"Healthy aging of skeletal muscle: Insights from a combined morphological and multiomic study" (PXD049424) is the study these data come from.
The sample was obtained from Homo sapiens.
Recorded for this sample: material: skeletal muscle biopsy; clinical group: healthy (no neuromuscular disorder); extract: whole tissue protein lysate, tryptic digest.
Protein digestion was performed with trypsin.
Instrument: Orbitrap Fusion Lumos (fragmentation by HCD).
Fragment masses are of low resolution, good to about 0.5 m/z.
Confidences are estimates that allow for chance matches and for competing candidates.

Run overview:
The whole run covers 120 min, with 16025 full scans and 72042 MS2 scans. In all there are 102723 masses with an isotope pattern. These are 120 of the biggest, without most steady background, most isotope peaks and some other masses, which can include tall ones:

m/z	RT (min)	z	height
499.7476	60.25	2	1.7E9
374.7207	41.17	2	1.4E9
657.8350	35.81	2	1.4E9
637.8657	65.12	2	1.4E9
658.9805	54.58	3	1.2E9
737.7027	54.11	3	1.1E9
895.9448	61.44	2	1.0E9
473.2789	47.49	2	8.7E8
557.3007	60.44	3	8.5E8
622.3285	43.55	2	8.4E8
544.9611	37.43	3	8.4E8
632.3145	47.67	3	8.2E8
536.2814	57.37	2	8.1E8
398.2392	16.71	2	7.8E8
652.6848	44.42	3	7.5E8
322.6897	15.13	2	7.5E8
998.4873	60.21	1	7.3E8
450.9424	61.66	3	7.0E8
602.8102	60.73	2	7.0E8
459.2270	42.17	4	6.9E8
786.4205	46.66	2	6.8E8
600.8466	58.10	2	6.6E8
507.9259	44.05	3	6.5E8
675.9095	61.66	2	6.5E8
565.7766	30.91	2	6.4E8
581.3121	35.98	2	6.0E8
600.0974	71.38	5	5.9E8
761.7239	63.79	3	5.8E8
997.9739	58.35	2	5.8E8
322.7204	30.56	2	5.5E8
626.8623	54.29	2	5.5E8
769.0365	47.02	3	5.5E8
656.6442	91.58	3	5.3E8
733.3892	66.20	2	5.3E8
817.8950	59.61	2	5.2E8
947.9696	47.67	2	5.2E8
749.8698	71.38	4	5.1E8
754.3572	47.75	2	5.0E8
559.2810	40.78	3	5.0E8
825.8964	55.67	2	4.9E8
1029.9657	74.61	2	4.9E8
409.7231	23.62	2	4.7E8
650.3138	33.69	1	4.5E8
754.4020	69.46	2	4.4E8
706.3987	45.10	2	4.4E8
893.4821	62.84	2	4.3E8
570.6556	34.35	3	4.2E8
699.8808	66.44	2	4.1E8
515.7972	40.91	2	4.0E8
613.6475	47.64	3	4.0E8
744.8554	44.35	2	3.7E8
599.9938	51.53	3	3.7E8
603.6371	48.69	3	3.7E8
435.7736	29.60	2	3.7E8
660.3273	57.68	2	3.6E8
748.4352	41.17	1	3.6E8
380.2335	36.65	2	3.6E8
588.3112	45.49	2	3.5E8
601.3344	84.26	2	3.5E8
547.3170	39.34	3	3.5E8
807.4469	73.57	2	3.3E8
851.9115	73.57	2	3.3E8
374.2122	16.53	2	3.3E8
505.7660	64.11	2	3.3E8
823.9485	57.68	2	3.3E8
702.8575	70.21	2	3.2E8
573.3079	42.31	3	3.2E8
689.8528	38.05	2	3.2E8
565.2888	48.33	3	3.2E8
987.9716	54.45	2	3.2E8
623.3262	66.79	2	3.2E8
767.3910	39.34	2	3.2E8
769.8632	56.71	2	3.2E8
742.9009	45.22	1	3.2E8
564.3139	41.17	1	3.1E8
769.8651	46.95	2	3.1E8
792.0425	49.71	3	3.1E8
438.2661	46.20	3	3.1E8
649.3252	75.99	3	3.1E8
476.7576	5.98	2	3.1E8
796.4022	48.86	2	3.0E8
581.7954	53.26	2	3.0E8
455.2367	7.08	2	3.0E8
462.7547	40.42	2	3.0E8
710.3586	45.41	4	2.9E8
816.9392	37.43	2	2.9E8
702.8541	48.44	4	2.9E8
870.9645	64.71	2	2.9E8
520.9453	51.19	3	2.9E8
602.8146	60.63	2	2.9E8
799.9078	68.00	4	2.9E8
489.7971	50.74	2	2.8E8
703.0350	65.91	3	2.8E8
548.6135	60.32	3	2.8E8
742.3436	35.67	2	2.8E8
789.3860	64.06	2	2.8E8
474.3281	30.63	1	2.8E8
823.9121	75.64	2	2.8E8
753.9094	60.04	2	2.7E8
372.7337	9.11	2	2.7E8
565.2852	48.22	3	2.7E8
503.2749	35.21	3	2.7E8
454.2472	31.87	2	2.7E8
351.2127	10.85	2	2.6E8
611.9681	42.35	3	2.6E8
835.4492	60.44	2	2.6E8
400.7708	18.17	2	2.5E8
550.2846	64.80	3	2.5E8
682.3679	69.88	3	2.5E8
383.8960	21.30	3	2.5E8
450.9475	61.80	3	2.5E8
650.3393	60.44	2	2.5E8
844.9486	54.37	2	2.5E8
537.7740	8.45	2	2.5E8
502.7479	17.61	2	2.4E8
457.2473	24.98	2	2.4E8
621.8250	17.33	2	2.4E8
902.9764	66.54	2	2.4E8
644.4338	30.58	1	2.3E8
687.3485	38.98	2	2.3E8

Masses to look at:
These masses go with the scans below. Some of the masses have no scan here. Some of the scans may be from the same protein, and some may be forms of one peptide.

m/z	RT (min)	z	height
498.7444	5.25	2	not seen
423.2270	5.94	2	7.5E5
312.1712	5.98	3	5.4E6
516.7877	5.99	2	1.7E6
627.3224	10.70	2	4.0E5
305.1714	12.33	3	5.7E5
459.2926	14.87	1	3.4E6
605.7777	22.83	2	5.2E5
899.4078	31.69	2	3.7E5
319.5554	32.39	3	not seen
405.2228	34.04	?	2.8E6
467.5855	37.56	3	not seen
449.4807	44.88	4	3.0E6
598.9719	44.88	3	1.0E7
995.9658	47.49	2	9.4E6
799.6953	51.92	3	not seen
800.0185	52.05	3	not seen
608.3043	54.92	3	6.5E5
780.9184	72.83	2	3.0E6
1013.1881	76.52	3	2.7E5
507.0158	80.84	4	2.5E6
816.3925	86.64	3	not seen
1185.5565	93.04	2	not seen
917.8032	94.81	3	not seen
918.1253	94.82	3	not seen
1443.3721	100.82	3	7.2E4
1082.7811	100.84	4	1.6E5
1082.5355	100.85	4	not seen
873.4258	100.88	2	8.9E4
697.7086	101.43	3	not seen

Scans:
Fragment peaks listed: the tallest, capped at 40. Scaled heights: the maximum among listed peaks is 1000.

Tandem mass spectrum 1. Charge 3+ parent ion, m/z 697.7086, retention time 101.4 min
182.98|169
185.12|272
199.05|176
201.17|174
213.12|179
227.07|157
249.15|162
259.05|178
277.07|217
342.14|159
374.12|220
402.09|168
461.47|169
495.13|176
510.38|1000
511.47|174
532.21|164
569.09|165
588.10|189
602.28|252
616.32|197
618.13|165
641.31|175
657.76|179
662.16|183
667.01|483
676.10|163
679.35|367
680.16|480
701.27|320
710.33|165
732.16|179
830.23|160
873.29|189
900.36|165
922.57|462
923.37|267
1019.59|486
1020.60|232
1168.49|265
Fragment assignments:
| m/z | ion |
|---|---|
| 641.31 | y5 |
| 922.57 | y8 +PAL |
| 1019.59 | y9 +P |
| 510.38 | y9++ |
| 213.12 | b2 +VI |
| 701.27 | b6 |
| 185.12 | a2 |
| 923.37 | y8 isotope |
| 1020.60 | y9 isotope |
Best match: VIDPEFLEEPPALAFLYK (0.90)
Source protein: Cardiomyopathy-associated protein 5 (CMYA5, Q8N3K9)

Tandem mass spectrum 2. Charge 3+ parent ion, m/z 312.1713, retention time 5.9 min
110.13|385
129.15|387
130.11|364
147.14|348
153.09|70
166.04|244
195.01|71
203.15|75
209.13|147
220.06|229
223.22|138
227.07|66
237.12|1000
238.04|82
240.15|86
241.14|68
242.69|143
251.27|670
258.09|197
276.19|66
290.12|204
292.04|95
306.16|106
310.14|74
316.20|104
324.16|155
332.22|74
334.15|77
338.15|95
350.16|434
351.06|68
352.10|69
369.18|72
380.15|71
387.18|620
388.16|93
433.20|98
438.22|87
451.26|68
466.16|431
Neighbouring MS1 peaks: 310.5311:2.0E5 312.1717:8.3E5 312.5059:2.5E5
Fragment assignments: no assignments
Best match: no confident match

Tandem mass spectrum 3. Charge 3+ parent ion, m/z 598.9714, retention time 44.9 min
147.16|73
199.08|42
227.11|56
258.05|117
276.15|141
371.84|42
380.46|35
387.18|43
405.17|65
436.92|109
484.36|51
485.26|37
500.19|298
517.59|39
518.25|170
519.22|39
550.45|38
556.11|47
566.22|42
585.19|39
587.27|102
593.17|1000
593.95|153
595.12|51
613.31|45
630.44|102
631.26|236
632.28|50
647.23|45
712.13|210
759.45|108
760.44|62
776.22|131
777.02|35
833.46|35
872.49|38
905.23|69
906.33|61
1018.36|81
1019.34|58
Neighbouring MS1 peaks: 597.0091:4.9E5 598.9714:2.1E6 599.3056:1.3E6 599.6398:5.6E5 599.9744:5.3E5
Fragment assignments:
| m/z | ion |
|---|---|
| 147.16 | y1 +K |
| 276.15 | y2 +E |
| 405.17 | y3 +E |
| 518.25 | y4 +L |
| 631.26 | y5 +L |
| 759.45 | y6 +K |
| 380.46 | y6++ |
| 872.49 | y7 +I |
| 436.92 | y7++ |
| 712.13 | y11++ |
| 833.46 | y13++ +DK |
| 258.05 | y2-H2O |
| 387.18 | y3-H2O |
| 500.19 | y4-H2O |
| 613.31 | y5-H2O |
| 227.11 | b2-H2O |
| 647.23 | b5-H2O |
| 1018.36 | b8-H2O |
| 630.44 | y10++ or b10-H2O++ |
| 776.22 | y12++ or b6-H2O |
| 593.17 | prec-H2O+++ |
| 632.28 | y5 isotope |
| 1019.34 | b8-H2O isotope |
Best match: EDKYEEEIKLLEEK (0.99)
Source protein: Tropomyosin beta chain (TPM2, P07951)

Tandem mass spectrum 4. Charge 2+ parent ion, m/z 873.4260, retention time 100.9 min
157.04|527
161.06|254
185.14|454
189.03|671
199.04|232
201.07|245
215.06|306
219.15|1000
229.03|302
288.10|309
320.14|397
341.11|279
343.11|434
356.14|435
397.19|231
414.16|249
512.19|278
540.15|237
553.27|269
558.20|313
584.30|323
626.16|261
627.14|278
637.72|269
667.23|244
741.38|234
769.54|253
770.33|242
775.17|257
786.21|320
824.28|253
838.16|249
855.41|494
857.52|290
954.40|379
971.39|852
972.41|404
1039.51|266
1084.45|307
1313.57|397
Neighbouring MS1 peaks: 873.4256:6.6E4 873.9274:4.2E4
Fragment assignments:
| m/z | ion |
|---|---|
| 219.15 | y2 +SL |
| 320.14 | y3 +T |
| 185.14 | b2 +AI |
| 558.20 | b5 +S[Formyl]EE |
| 786.21 | b7 +LD |
| 971.39 | b9 +NA |
| 1084.45 | b10 +L |
| 1313.57 | b12 +ND |
| 201.07 | y2-H2O |
| 540.15 | b5-H2O |
| 954.40 | b9-NH3 |
| 157.04 | a2 |
| 972.41 | b9 isotope |
Best match: AIS[Formyl]EELDNALNDITSL (0.85); or anything else (0.15)
Source protein: Tropomyosin beta chain (TPM2, P07951)

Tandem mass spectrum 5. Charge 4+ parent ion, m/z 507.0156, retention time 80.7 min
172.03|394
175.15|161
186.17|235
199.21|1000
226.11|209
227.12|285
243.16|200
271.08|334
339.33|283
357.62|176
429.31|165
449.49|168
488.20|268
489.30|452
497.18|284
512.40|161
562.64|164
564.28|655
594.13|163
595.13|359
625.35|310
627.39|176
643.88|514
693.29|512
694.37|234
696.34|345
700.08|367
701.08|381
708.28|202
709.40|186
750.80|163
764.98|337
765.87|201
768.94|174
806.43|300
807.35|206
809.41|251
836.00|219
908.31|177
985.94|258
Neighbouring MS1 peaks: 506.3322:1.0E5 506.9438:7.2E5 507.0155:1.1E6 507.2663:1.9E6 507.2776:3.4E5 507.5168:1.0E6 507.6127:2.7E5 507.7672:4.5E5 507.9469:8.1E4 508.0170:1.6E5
Fragment assignments:
| m/z | ion |
|---|---|
| 488.20 | y4 |
| 625.35 | y5 +H |
| 696.34 | y6 +A |
| 809.41 | y7 +L |
| 708.28 | y10++ +VC[Glutathione]V |
| 764.98 | y11++ +L |
| 227.12 | b2 +LL |
| 497.18 | b5 +GNV |
| 701.08 | b11++ |
| 186.17 | y2-H2O |
| 199.21 | a2 |
Best match: LLGNVLVC[Glutathione]VLAHHFGK (0.85); or anything else (0.15)
Source protein: Hemoglobin subunit beta (HBB, P68871) (or a close relative)

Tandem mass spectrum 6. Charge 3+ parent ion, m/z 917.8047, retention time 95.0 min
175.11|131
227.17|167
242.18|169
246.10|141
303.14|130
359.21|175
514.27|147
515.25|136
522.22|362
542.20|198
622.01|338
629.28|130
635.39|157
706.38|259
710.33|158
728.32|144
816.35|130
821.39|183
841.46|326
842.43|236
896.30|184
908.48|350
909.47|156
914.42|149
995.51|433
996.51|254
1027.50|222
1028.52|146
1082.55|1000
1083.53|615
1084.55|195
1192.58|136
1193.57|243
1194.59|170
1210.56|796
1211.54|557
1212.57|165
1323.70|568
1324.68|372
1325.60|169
Fragment assignments:
| m/z | ion |
|---|---|
| 175.11 | y1 +R |
| 246.10 | y2 +A |
| 359.21 | y3 +L |
| 522.22 | y4 +Y |
| 635.39 | y5 +I |
| 706.38 | y6 +A |
| 821.39 | y7 +D |
| 908.48 | y8 +S |
| 995.51 | y9 +S |
| 1082.55 | y10 +S |
| 1210.56 | y11 +Q |
| 1323.70 | y12 +L |
| 514.27 | b5 |
| 728.32 | b7 +VD |
| 914.42 | b9 +SV |
| 1027.50 | b10 +I |
| 1192.58 | y11-H2O |
| 1193.57 | y11-NH3 |
| 710.33 | b7-H2O |
| 909.47 | y8 isotope |
| 996.51 | y9 isotope |
| 1028.52 | b10 isotope |
| 1083.53 | y10 isotope |
| 1194.59 | y11-NH3 isotope |
| 1211.54 | y11 isotope |
| 1324.68 | y12 isotope |
Best match: VSPETVDSVIMGNVLQSSSDAIYLAR (0.99)
Source protein: 3-ketoacyl-CoA thiolase, mitochondrial (ACAA2, P42765)

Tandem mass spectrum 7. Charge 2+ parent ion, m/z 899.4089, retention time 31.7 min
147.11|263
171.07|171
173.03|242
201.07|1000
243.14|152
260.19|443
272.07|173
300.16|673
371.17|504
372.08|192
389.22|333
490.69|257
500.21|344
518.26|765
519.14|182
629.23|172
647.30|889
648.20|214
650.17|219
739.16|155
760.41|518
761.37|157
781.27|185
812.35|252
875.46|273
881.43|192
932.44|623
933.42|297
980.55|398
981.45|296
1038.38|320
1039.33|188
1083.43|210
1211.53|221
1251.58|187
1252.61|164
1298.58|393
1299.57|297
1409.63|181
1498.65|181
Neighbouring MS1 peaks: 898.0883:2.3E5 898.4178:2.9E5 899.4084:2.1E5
Fragment assignments:
| m/z | ion |
|---|---|
| 147.11 | y1 +K |
| 260.19 | y2 +L |
| 389.22 | y3 +E |
| 518.26 | y4 +E |
| 647.30 | y5 +E |
| 760.41 | y6 +L |
| 875.46 | y7 +D |
| 932.44 | y8 +G |
| 1083.43 | y9 +C[Trioxidation] |
| 1211.53 | y10 +K |
| 1298.58 | y11 +S |
| 650.17 | y11++ |
| 1498.65 | y13 +AE |
| 201.07 | b2 +AE |
| 300.16 | b3 +V |
| 371.17 | b4 +A |
| 500.21 | b5 +E |
| 1038.38 | b10 |
| 243.14 | y2-NH3 |
| 629.23 | y5-H2O |
| 173.03 | a2 |
| 272.07 | a3 |
| 1409.63 | b13 or y12-H2O |
| 519.14 | y4 isotope |
| 648.20 | y5 isotope |
| 761.37 | y6 isotope |
| 933.42 | y8 isotope |
| 1039.33 | b10 isotope |
| 1299.57 | y11 isotope |
Best match: AEVAESKC[Trioxidation]GDLEEELK (0.85); or anything else (0.15)
Source protein: Tropomyosin beta chain (TPM2, P07951)

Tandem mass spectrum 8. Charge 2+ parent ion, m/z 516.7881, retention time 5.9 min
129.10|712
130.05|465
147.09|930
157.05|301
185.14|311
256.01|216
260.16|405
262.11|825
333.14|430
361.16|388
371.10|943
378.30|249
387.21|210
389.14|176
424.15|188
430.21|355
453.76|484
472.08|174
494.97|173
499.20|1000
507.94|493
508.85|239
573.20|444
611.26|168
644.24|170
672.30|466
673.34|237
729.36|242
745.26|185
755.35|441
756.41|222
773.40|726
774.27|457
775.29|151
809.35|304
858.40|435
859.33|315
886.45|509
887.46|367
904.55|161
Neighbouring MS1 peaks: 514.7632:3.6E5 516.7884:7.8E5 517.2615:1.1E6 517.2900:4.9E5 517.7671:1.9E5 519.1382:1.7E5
Fragment assignments:
| m/z | ion |
|---|---|
| 147.09 | y1 +K |
| 260.16 | y2 +L |
| 361.16 | y3 +T |
| 472.08 | b4 |
| 573.20 | b5 +T |
| 672.30 | b6 +V |
| 773.40 | b7 +T |
| 387.21 | b7++ |
| 886.45 | b8 +L |
| 729.36 | y7-H2O |
| 755.35 | b7-H2O |
| 129.10 | a1 |
| 507.94 | prec-H2O++ |
| 756.41 | b7-H2O isotope |
| 774.27 | b7 isotope |
| 887.46 | b8 isotope |
Best match: REGETVTLK (0.85); or anything else (0.15)

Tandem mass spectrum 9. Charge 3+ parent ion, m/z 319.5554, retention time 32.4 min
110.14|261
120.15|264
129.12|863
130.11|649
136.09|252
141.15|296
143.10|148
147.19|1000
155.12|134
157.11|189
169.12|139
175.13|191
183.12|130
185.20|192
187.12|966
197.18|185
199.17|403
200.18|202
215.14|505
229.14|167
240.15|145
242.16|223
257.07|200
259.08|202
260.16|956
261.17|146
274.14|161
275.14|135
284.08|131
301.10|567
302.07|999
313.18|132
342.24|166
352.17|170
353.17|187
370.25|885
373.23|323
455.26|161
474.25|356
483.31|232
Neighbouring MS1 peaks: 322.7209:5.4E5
Fragment assignments:
| m/z | ion |
|---|---|
| 147.19 | y1 +K |
| 260.16 | y2 +I |
| 373.23 | y3 +L |
| 187.12 | y3++ |
| 474.25 | y4 +T |
| 313.18 | b3 +KAL |
| 157.11 | b3++ |
| 370.25 | b4 +G |
| 483.31 | b5 +I |
| 129.12 | y1-H2O |
| 183.12 | b2-NH3 |
| 242.16 | b5++ or y2-H2O |
Best match: KALGITLIK (0.99)
Source protein: Glycerol-3-phosphate dehydrogenase 1-like protein (GPD1L, Q8N335)

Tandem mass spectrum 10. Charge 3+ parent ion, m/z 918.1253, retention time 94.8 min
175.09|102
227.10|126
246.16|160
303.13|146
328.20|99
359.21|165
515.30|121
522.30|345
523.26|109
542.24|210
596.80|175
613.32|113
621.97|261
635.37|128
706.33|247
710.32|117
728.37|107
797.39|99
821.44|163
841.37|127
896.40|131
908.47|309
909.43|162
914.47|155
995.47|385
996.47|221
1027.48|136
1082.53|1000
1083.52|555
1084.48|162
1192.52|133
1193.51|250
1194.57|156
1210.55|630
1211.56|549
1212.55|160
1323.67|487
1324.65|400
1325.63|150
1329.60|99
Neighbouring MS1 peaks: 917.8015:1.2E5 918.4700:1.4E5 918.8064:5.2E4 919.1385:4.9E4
Fragment assignments:
| m/z | ion |
|---|---|
| 175.09 | y1 +R |
| 246.16 | y2 +A |
| 359.21 | y3 +L |
| 522.30 | y4 +Y |
| 635.37 | y5 +I |
| 706.33 | y6 +A |
| 821.44 | y7 +D |
| 908.47 | y8 +S |
| 995.47 | y9 +S |
| 1082.53 | y10 +S |
| 542.24 | y10++ |
| 1211.56 | y11 +Q[Deamidated] |
| 1324.65 | y12 +L |
| 613.32 | b6 |
| 728.37 | b7 +D |
| 914.47 | b9 +SV |
| 1027.48 | b10 +I |
| 1329.60 | b13 +MGN |
| 1193.51 | y11-H2O |
| 710.32 | b7-H2O |
| 797.39 | b8-H2O |
| 896.40 | b9-H2O |
| 523.26 | y4 isotope |
| 909.43 | y8 isotope |
| 996.47 | y9 isotope |
| 1083.52 | y10 isotope |
| 1212.55 | y11 isotope |
| 1325.63 | y12 isotope |
Best match: VSPETVDSVIMGNVLQ[Deamidated]SSSDAIYLAR (0.50); or VSPETVDSVIMGN[Deamidated]VLQSSSDAIYLAR (0.25); or VSPETVDSVIMGNVLQSSSDAIYLAR via the M+1 peak (0.05); or anything else (0.20)
Source protein: 3-ketoacyl-CoA thiolase, mitochondrial (ACAA2, P42765), if the peptide is right

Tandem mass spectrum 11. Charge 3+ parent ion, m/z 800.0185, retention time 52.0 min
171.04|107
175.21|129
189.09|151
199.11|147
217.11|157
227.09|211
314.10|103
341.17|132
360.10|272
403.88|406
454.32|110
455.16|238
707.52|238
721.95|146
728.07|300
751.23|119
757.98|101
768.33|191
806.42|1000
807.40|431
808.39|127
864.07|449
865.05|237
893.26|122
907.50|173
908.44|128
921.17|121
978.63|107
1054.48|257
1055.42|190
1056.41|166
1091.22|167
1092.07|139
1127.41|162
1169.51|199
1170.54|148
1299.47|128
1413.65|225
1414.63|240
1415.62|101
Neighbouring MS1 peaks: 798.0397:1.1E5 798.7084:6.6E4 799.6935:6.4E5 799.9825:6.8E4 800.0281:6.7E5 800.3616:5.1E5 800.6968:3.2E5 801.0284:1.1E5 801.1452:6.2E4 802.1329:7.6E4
Fragment assignments:
| m/z | ion |
|---|---|
| 175.21 | y1 +R |
| 806.42 | y6 |
| 403.88 | y6++ |
| 907.50 | y7 +T |
| 454.32 | y7++ |
| 1054.48 | y8 +F |
| 1169.51 | y9 +D |
| 1413.65 | y11 +PF |
| 707.52 | y11++ |
| 757.98 | y12++ +T |
| 864.07 | y14++ +PD |
| 978.63 | y16++ +NN[Deamidated] |
| 728.07 | y18+++ +PE |
| 217.11 | b2 +DT |
| 314.10 | b3 +P |
| 199.11 | b2-H2O |
| 751.23 | b7-H2O |
| 189.09 | a2 |
| 807.40 | y6 isotope |
| 908.44 | y7 isotope |
| 1055.42 | y8 isotope |
| 1170.54 | y9 isotope |
| 1414.63 | y11 isotope |
Best match: DTPENN[Deamidated]PDTPFDFTPENYKR (0.50); or DTPEN[Deamidated]NPDTPFDFTPENYKR (0.40)
Source protein: NADH dehydrogenase [ubiquinone] flavoprotein 2, mitochondrial (NDUFV2, P19404)

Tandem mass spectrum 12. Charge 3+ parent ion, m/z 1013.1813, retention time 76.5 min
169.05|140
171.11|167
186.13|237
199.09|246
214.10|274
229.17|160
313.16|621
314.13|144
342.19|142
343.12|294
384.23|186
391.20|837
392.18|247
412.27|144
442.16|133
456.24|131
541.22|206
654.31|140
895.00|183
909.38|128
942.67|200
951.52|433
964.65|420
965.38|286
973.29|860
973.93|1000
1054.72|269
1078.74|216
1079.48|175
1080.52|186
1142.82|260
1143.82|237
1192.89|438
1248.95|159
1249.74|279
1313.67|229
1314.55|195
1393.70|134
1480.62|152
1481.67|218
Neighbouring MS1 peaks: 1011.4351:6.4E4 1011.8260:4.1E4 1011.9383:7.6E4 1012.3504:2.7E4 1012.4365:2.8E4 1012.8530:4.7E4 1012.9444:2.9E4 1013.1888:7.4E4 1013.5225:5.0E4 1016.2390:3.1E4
Fragment assignments: no assignments
Best match: unknown

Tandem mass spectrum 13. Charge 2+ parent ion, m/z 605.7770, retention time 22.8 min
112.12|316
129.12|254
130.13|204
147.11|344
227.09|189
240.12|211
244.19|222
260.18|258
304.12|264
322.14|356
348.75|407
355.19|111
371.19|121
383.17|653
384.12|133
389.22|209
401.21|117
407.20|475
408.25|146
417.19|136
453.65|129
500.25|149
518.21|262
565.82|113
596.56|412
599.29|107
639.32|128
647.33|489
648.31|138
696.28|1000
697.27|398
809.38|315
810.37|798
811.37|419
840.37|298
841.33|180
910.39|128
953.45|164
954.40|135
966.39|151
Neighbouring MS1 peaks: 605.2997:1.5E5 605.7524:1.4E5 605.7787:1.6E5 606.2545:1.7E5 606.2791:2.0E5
Fragment assignments:
| m/z | ion |
|---|---|
| 147.11 | y1 +K |
| 260.18 | y2 +I |
| 389.22 | y3 +E |
| 518.21 | y4 +E |
| 647.33 | y5 +E |
| 810.37 | y6 +Y |
| 966.39 | y7 +K[Formyl] |
| 401.21 | b3 +EDK[Formyl] |
| 129.12 | y1-H2O |
| 371.19 | y3-H2O |
| 500.25 | y4-H2O |
| 227.09 | b2-H2O |
| 383.17 | b3-H2O |
| 596.56 | prec-H2O++ |
| 648.31 | y5 isotope |
| 811.37 | y6 isotope |
Best match: EDK[Formyl]YEEEIK (0.90)
Source protein: Tropomyosin beta chain (TPM2, P07951) (or a close relative)

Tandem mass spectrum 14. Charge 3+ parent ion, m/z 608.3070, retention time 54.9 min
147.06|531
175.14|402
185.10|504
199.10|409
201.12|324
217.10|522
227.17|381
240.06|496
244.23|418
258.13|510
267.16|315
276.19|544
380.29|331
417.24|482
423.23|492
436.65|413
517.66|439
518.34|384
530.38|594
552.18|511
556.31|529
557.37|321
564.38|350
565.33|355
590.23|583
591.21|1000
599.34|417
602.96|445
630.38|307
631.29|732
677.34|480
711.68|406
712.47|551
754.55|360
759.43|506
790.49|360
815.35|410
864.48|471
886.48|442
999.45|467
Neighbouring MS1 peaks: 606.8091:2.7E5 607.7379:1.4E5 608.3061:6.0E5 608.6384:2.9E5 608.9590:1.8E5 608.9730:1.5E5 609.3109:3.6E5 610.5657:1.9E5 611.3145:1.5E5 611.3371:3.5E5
Against scan 3, the neutral mass is about 28.01 Da heavier. Shared peaks include that scan's y1, y2, y4, y5, y6, y7++ and y11++.
Fragment assignments:
| m/z | ion |
|---|---|
| 147.06 | y1 +K |
| 276.19 | y2 +E |
| 518.34 | y4 +LE |
| 631.29 | y5 +L |
| 759.43 | y6 +K |
| 436.65 | y7++ +I |
| 630.38 | y10++ +EEE |
| 711.68 | y11++ +Y |
| 201.12 | b3++ +EDK[Formyl] |
| 564.38 | b4 +Y |
| 217.10 | a2 |
Best match: EDK[Formyl]YEEEIKLLEEK (0.55); or [Formyl]-EDKYEEEIKLLEEK (0.30)
Source protein: Tropomyosin beta chain (TPM2, P07951)

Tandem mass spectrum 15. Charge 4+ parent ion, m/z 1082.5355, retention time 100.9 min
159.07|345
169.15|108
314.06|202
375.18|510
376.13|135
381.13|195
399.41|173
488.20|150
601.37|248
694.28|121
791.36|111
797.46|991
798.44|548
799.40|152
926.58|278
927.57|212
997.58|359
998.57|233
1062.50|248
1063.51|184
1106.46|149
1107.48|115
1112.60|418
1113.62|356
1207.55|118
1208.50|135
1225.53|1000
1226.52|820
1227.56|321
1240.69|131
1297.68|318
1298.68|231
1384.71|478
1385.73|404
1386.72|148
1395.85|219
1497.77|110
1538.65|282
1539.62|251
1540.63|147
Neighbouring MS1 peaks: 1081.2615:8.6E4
Fragment assignments:
| m/z | ion |
|---|---|
| 375.18 | y3 +SLR |
| 488.20 | y4 +I |
| 601.37 | y5 +L |
| 797.46 | y7 +PV |
| 399.41 | y7++ |
| 926.58 | y8 +E |
| 997.58 | y9 +A |
| 1112.60 | y10 +D |
| 1240.69 | y11 +Q |
| 1297.68 | y12 +G |
| 1384.71 | y13 +S |
| 1497.77 | y14 +L |
| 1062.50 | b9 |
| 1225.53 | b10 +Y |
| 1538.65 | b13 +PDT |
| 314.06 | b3-NH3 |
| 1207.55 | b10-H2O |
| 1208.50 | b10-NH3 |
| 159.07 | imm W |
| 376.13 | y3 isotope |
| 798.44 | y7 isotope |
| 927.57 | y8 isotope |
| 998.57 | y9 isotope |
| 1063.51 | b9 isotope |
| 1113.62 | y10 isotope |
| 1226.52 | b10 isotope |
| 1298.68 | y12 isotope |
| 1385.73 | y13 isotope |
| 1539.62 | b13 isotope |
Best match: KSDLFQDDLYPDTPGPEPALEADEWLSGQDAEPVLISLR (0.90)
Source protein: Coronin-6 (CORO6, Q6QEF8)

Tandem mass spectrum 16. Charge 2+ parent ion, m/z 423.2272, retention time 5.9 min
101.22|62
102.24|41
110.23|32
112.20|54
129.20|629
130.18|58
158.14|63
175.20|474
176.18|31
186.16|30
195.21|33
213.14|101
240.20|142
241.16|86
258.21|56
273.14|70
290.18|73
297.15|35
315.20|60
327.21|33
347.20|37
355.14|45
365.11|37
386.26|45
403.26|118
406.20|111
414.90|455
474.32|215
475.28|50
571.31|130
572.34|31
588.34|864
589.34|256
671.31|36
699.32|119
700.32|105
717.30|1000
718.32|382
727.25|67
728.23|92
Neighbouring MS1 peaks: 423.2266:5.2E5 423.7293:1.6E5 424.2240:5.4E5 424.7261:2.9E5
Fragment assignments:
| m/z | ion |
|---|---|
| 175.20 | y1 +R |
| 290.18 | y2 +D |
| 403.26 | y3 +I |
| 474.32 | y4 +A |
| 588.34 | y5 +N |
| 717.30 | y6 +E |
| 258.21 | b2 +KE |
| 671.31 | b6 |
| 158.14 | y1-NH3 |
| 273.14 | y2-NH3 |
| 386.26 | y3-NH3 |
| 571.31 | y5-NH3 |
| 699.32 | y6-H2O |
| 240.20 | b2-H2O |
| 355.14 | b3-NH3 |
| 213.14 | b4-H2O++ |
| 101.22 | a1 |
| 475.28 | y4 isotope |
| 572.34 | y5-NH3 isotope |
| 589.34 | y5 isotope |
| 718.32 | y6 isotope |
Best match: KENAIDR (0.50); or KENALDR (0.50)
Source protein: Tropomyosin beta chain (TPM2, P07951) (or a close relative)

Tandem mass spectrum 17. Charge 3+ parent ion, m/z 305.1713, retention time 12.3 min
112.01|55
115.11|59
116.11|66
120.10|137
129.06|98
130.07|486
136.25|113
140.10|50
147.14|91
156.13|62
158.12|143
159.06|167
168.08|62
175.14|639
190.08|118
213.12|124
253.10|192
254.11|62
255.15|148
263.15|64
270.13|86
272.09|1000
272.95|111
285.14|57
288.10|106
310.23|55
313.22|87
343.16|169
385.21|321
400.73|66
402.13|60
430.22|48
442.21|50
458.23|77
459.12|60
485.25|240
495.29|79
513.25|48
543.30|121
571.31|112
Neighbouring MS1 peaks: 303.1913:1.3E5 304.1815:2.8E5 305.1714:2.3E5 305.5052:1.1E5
Fragment assignments:
| m/z | ion |
|---|---|
| 175.14 | y1 +R |
| 272.09 | y2 +P |
| 343.16 | y3 +A |
| 400.73 | y6++ +RDW |
| 270.13 | b2 +LR |
| 385.21 | b3 +D |
| 571.31 | b4 +W |
| 158.12 | y1-NH3 |
| 255.15 | y2-NH3 |
| 253.10 | b2-NH3 |
| 159.06 | imm W |
Best match: LRDWAPR (0.99)
Source protein: Guanidinoacetate N-methyltransferase (GAMT, Q14353)

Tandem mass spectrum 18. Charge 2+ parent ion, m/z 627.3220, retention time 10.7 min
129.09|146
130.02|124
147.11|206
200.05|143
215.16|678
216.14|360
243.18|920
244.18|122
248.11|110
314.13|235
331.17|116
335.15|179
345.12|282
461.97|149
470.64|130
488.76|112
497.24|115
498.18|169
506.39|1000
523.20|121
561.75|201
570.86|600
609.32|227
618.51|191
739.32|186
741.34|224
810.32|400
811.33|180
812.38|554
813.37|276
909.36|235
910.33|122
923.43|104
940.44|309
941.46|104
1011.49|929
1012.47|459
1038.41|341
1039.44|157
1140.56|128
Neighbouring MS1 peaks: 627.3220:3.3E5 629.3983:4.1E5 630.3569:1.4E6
Fragment assignments:
| m/z | ion |
|---|---|
| 147.11 | y1 +K |
| 248.11 | y2 +T |
| 335.15 | y3 +S |
| 498.18 | y4 +Y |
| 741.34 | y6 +DK |
| 812.38 | y7 +A |
| 940.44 | y8 +Q |
| 470.64 | y8++ |
| 1011.49 | y9 +A |
| 506.39 | y9++ |
| 1140.56 | y10 +E |
| 570.86 | y10++ |
| 243.18 | b2 +LE |
| 314.13 | b3 +A |
| 129.09 | y1-H2O |
| 609.32 | y5-NH3 |
| 923.43 | y8-NH3 |
| 497.24 | y9-H2O++ |
| 561.75 | y10-H2O++ |
| 739.32 | b7-NH3 |
| 215.16 | a2 |
| 618.51 | prec-H2O++ |
| 813.37 | y7 isotope |
| 941.46 | y8 isotope |
| 1012.47 | y9 isotope |
Best match: LEAQADKYSTK (0.99)
Source protein: Tropomyosin beta chain (TPM2, P07951)

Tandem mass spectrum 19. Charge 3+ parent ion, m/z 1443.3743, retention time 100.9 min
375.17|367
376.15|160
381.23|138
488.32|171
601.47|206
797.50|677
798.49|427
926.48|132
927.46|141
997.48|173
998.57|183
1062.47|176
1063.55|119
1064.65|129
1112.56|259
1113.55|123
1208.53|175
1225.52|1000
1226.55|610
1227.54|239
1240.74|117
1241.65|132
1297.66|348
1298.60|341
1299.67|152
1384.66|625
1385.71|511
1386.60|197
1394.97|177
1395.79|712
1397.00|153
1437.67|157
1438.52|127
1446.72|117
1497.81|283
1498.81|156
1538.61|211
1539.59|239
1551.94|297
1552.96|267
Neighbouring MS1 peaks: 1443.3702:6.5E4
Fragment assignments:
| m/z | ion |
|---|---|
| 375.17 | y3 +SLR |
| 488.32 | y4 +I |
| 601.47 | y5 +L |
| 797.50 | y7 +PV |
| 926.48 | y8 +E |
| 997.48 | y9 +A |
| 1112.56 | y10 +D |
| 1240.74 | y11 +Q |
| 1297.66 | y12 +G |
| 1384.66 | y13 +S |
| 1497.81 | y14 +L |
| 1064.65 | y19++ |
| 1394.97 | y26++ |
| 1551.94 | y29++ +PDT |
| 1062.47 | b9 |
| 1225.52 | b10 +Y |
| 1437.67 | b12 +PD |
| 1538.61 | b13 +T |
| 1208.53 | b10-NH3 |
| 798.49 | y7 isotope |
| 1063.55 | b9 isotope |
| 1113.55 | y10 isotope |
| 1226.55 | b10 isotope |
| 1298.60 | y12 isotope |
| 1385.71 | y13 isotope |
| 1438.52 | b12 isotope |
| 1498.81 | y14 isotope |
| 1539.59 | b13 isotope |
Best match: KSDLFQDDLYPDTPGPEPALEADEWLSGQDAEPVLISLR via the M+1 peak (0.90)
Source protein: Coronin-6 (CORO6, Q6QEF8)

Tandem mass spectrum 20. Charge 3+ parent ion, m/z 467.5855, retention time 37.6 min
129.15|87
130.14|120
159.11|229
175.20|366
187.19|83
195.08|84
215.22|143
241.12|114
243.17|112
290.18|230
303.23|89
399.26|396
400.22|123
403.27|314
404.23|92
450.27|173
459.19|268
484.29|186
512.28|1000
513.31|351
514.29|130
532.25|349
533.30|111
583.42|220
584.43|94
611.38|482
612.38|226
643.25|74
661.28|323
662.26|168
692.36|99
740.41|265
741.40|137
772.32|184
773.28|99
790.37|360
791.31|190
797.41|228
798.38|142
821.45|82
Fragment assignments:
| m/z | ion |
|---|---|
| 175.20 | y1 +R |
| 290.18 | y2 +D |
| 403.27 | y3 +L |
| 532.25 | y4 +E |
| 661.28 | y5 +E |
| 790.37 | y6 +E |
| 399.26 | b3 +RIQ[Deamidated] |
| 512.28 | b4 +L |
| 611.38 | b5 +V |
| 740.41 | b6 +E |
| 643.25 | y5-H2O |
| 772.32 | y6-H2O |
| 129.15 | a1 |
| 484.29 | a4 |
| 400.22 | b3 isotope |
| 404.23 | y3 isotope |
| 513.31 | b4 isotope |
| 533.30 | y4 isotope |
| 612.38 | b5 isotope |
| 662.26 | y5 isotope |
| 741.40 | b6 isotope |
| 773.28 | y6-H2O isotope |
| 791.31 | y6 isotope |
Best match: RIQ[Deamidated]LVEEELDR (0.85); or anything else (0.15)
Source protein: Tropomyosin beta chain (TPM2, P07951) (or a close relative)

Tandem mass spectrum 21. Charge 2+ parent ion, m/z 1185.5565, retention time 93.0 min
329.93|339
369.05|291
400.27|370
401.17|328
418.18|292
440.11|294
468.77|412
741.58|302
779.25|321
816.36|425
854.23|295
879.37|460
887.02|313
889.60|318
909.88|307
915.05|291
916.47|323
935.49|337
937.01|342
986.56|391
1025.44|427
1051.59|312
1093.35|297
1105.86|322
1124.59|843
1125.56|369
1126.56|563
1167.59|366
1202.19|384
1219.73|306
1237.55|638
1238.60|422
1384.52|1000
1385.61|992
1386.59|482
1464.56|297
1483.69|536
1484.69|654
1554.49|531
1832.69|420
Fragment assignments:
| m/z | ion |
|---|---|
| 418.18 | y3 +NER |
| 1124.59 | y9 |
| 1237.55 | y10 +L |
| 1384.52 | y11 +F |
| 1483.69 | y12 +V |
| 1554.49 | y13 +A |
| 329.93 | b3 +EAE |
| 816.36 | b7 |
| 986.56 | b9 +AV |
| 1125.56 | y9 isotope |
| 1238.60 | y10 isotope |
| 1385.61 | y11 isotope |
Best match: EAEELDEAVFLTSFEEINER (0.90)
Source protein: Cardiomyopathy-associated protein 5 (CMYA5, Q8N3K9)

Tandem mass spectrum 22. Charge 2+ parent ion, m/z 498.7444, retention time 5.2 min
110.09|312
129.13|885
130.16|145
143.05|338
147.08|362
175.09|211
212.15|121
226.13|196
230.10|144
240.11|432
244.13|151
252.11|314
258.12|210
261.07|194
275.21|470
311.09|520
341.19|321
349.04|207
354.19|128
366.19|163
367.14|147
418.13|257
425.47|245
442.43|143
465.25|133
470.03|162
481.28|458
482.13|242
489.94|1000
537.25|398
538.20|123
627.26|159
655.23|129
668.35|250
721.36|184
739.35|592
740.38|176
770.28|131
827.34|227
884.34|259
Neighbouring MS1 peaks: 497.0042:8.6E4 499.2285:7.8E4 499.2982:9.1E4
Fragment assignments:
| m/z | ion |
|---|---|
| 147.08 | y1 +K |
| 275.21 | y2 +K |
| 537.25 | y4 +FD |
| 668.35 | y5 +M |
| 739.35 | y6 +A |
| 258.12 | b2 +EQ |
| 129.13 | y1-H2O |
| 721.36 | y6-H2O |
| 240.11 | b2-H2O |
| 311.09 | b3-H2O |
| 230.10 | a2 |
| 489.94 | prec-H2O++ |
| 538.20 | y4 isotope |
| 740.38 | y6 isotope |
Best match: EQAMFDKK (0.99)
Source protein: Synemin (SYNM, O15061)

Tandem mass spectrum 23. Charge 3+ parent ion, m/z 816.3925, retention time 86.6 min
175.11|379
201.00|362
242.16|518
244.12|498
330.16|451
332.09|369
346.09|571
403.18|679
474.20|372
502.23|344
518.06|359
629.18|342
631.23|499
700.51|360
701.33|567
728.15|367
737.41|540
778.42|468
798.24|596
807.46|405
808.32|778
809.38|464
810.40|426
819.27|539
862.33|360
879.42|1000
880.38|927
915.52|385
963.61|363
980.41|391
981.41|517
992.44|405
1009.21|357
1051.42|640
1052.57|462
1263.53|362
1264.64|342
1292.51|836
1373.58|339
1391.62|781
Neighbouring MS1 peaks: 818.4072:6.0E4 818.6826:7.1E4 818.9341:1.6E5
Fragment assignments:
| m/z | ion |
|---|---|
| 175.11 | y1 +R |
| 631.23 | y6 |
| 778.42 | y7 +F |
| 879.42 | y8 +T |
| 992.44 | y9 +I |
| 728.15 | b12++ |
Best match: EDYQIESSIDFQITFQSGIAR (0.85); or anything else (0.15)

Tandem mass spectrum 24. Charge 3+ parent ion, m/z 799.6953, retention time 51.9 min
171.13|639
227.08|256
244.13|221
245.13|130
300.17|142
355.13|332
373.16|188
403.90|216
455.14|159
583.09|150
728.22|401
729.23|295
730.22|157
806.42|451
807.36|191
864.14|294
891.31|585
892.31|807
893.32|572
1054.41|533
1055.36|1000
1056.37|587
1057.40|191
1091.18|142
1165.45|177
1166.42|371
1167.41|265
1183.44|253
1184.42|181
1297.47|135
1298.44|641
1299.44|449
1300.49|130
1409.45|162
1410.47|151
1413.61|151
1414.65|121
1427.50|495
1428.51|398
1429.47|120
Fragment assignments:
| m/z | ion |
|---|---|
| 355.13 | y5++ |
| 806.42 | y6 +P |
| 403.90 | y6++ |
| 1054.41 | y8 +FT |
| 1413.61 | y11 +PFD |
| 864.14 | y14++ +PDT |
| 1091.18 | y18++ |
| 807.36 | y6 isotope |
| 1414.65 | y11 isotope |
Best match: DTPENNPDTPFDFTPENYKR (0.90)
Source protein: NADH dehydrogenase [ubiquinone] flavoprotein 2, mitochondrial (NDUFV2, P19404)

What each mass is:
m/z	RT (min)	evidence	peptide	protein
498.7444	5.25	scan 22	EQAMFDKK	SYNM
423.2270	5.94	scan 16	KENAIDR (I or L uncertain)	TPM2 (or a close relative)
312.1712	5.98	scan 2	unknown	-
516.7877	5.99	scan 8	REGETVTLK	-
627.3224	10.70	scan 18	LEAQADKYSTK	TPM2
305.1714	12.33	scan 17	LRDWAPR	GAMT
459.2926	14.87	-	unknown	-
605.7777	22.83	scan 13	EDK[Formyl]YEEEIK	TPM2 (or a close relative)
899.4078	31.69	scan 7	AEVAESKC[Trioxidation]GDLEEELK	TPM2
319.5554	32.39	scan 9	KALGITLIK	GPD1L
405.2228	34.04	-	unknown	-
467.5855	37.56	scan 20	RIQ[Deamidated]LVEEELDR	TPM2 (or a close relative)
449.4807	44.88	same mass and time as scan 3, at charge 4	EDKYEEEIKLLEEK	TPM2
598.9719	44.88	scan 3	EDKYEEEIKLLEEK	TPM2
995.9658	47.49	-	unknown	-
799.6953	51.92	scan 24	DTPENNPDTPFDFTPENYKR	NDUFV2
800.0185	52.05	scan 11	DTPENN[Deamidated]PDTPFDFTPENYKR (site uncertain)	NDUFV2
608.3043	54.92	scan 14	EDK[Formyl]YEEEIKLLEEK (site uncertain)	TPM2
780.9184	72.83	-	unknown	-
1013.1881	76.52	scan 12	unknown	-
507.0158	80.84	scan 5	LLGNVLVC[Glutathione]VLAHHFGK	HBB (or a close relative)
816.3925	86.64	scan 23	EDYQIESSIDFQITFQSGIAR	-
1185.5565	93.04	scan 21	EAEELDEAVFLTSFEEINER	CMYA5
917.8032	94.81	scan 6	VSPETVDSVIMGNVLQSSSDAIYLAR	ACAA2
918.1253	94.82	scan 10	VSPETVDSVIMGNVLQ[Deamidated]SSSDAIYLAR (only a guess)	ACAA2, if the peptide is right
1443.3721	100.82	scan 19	KSDLFQDDLYPDTPGPEPALEADEWLSGQDAEPVLISLR via the M+1 peak	CORO6
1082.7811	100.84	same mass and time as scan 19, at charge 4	KSDLFQDDLYPDTPGPEPALEADEWLSGQDAEPVLISLR via the M+1 peak	CORO6
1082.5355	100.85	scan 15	KSDLFQDDLYPDTPGPEPALEADEWLSGQDAEPVLISLR	CORO6
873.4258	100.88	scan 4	AIS[Formyl]EELDNALNDITSL	TPM2
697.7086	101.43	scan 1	VIDPEFLEEPPALAFLYK	CMYA5

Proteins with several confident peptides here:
- Scans 1 and 21: 2 peptides of Cardiomyopathy-associated protein 5 (CMYA5, Q8N3K9). These scans cover residues 3177-3194 and 3645-3664 of its 4069 residues.
- Scans 3, 4, 7, 13, 14, 16, 18 and 20: 7 peptides of Tropomyosin beta chain (TPM2, P07951). These scans cover residues 15-21, 91-101, 183-198, 207-231 and 269-284 of its 284 residues. 3 of the peptides could also come from a close relative.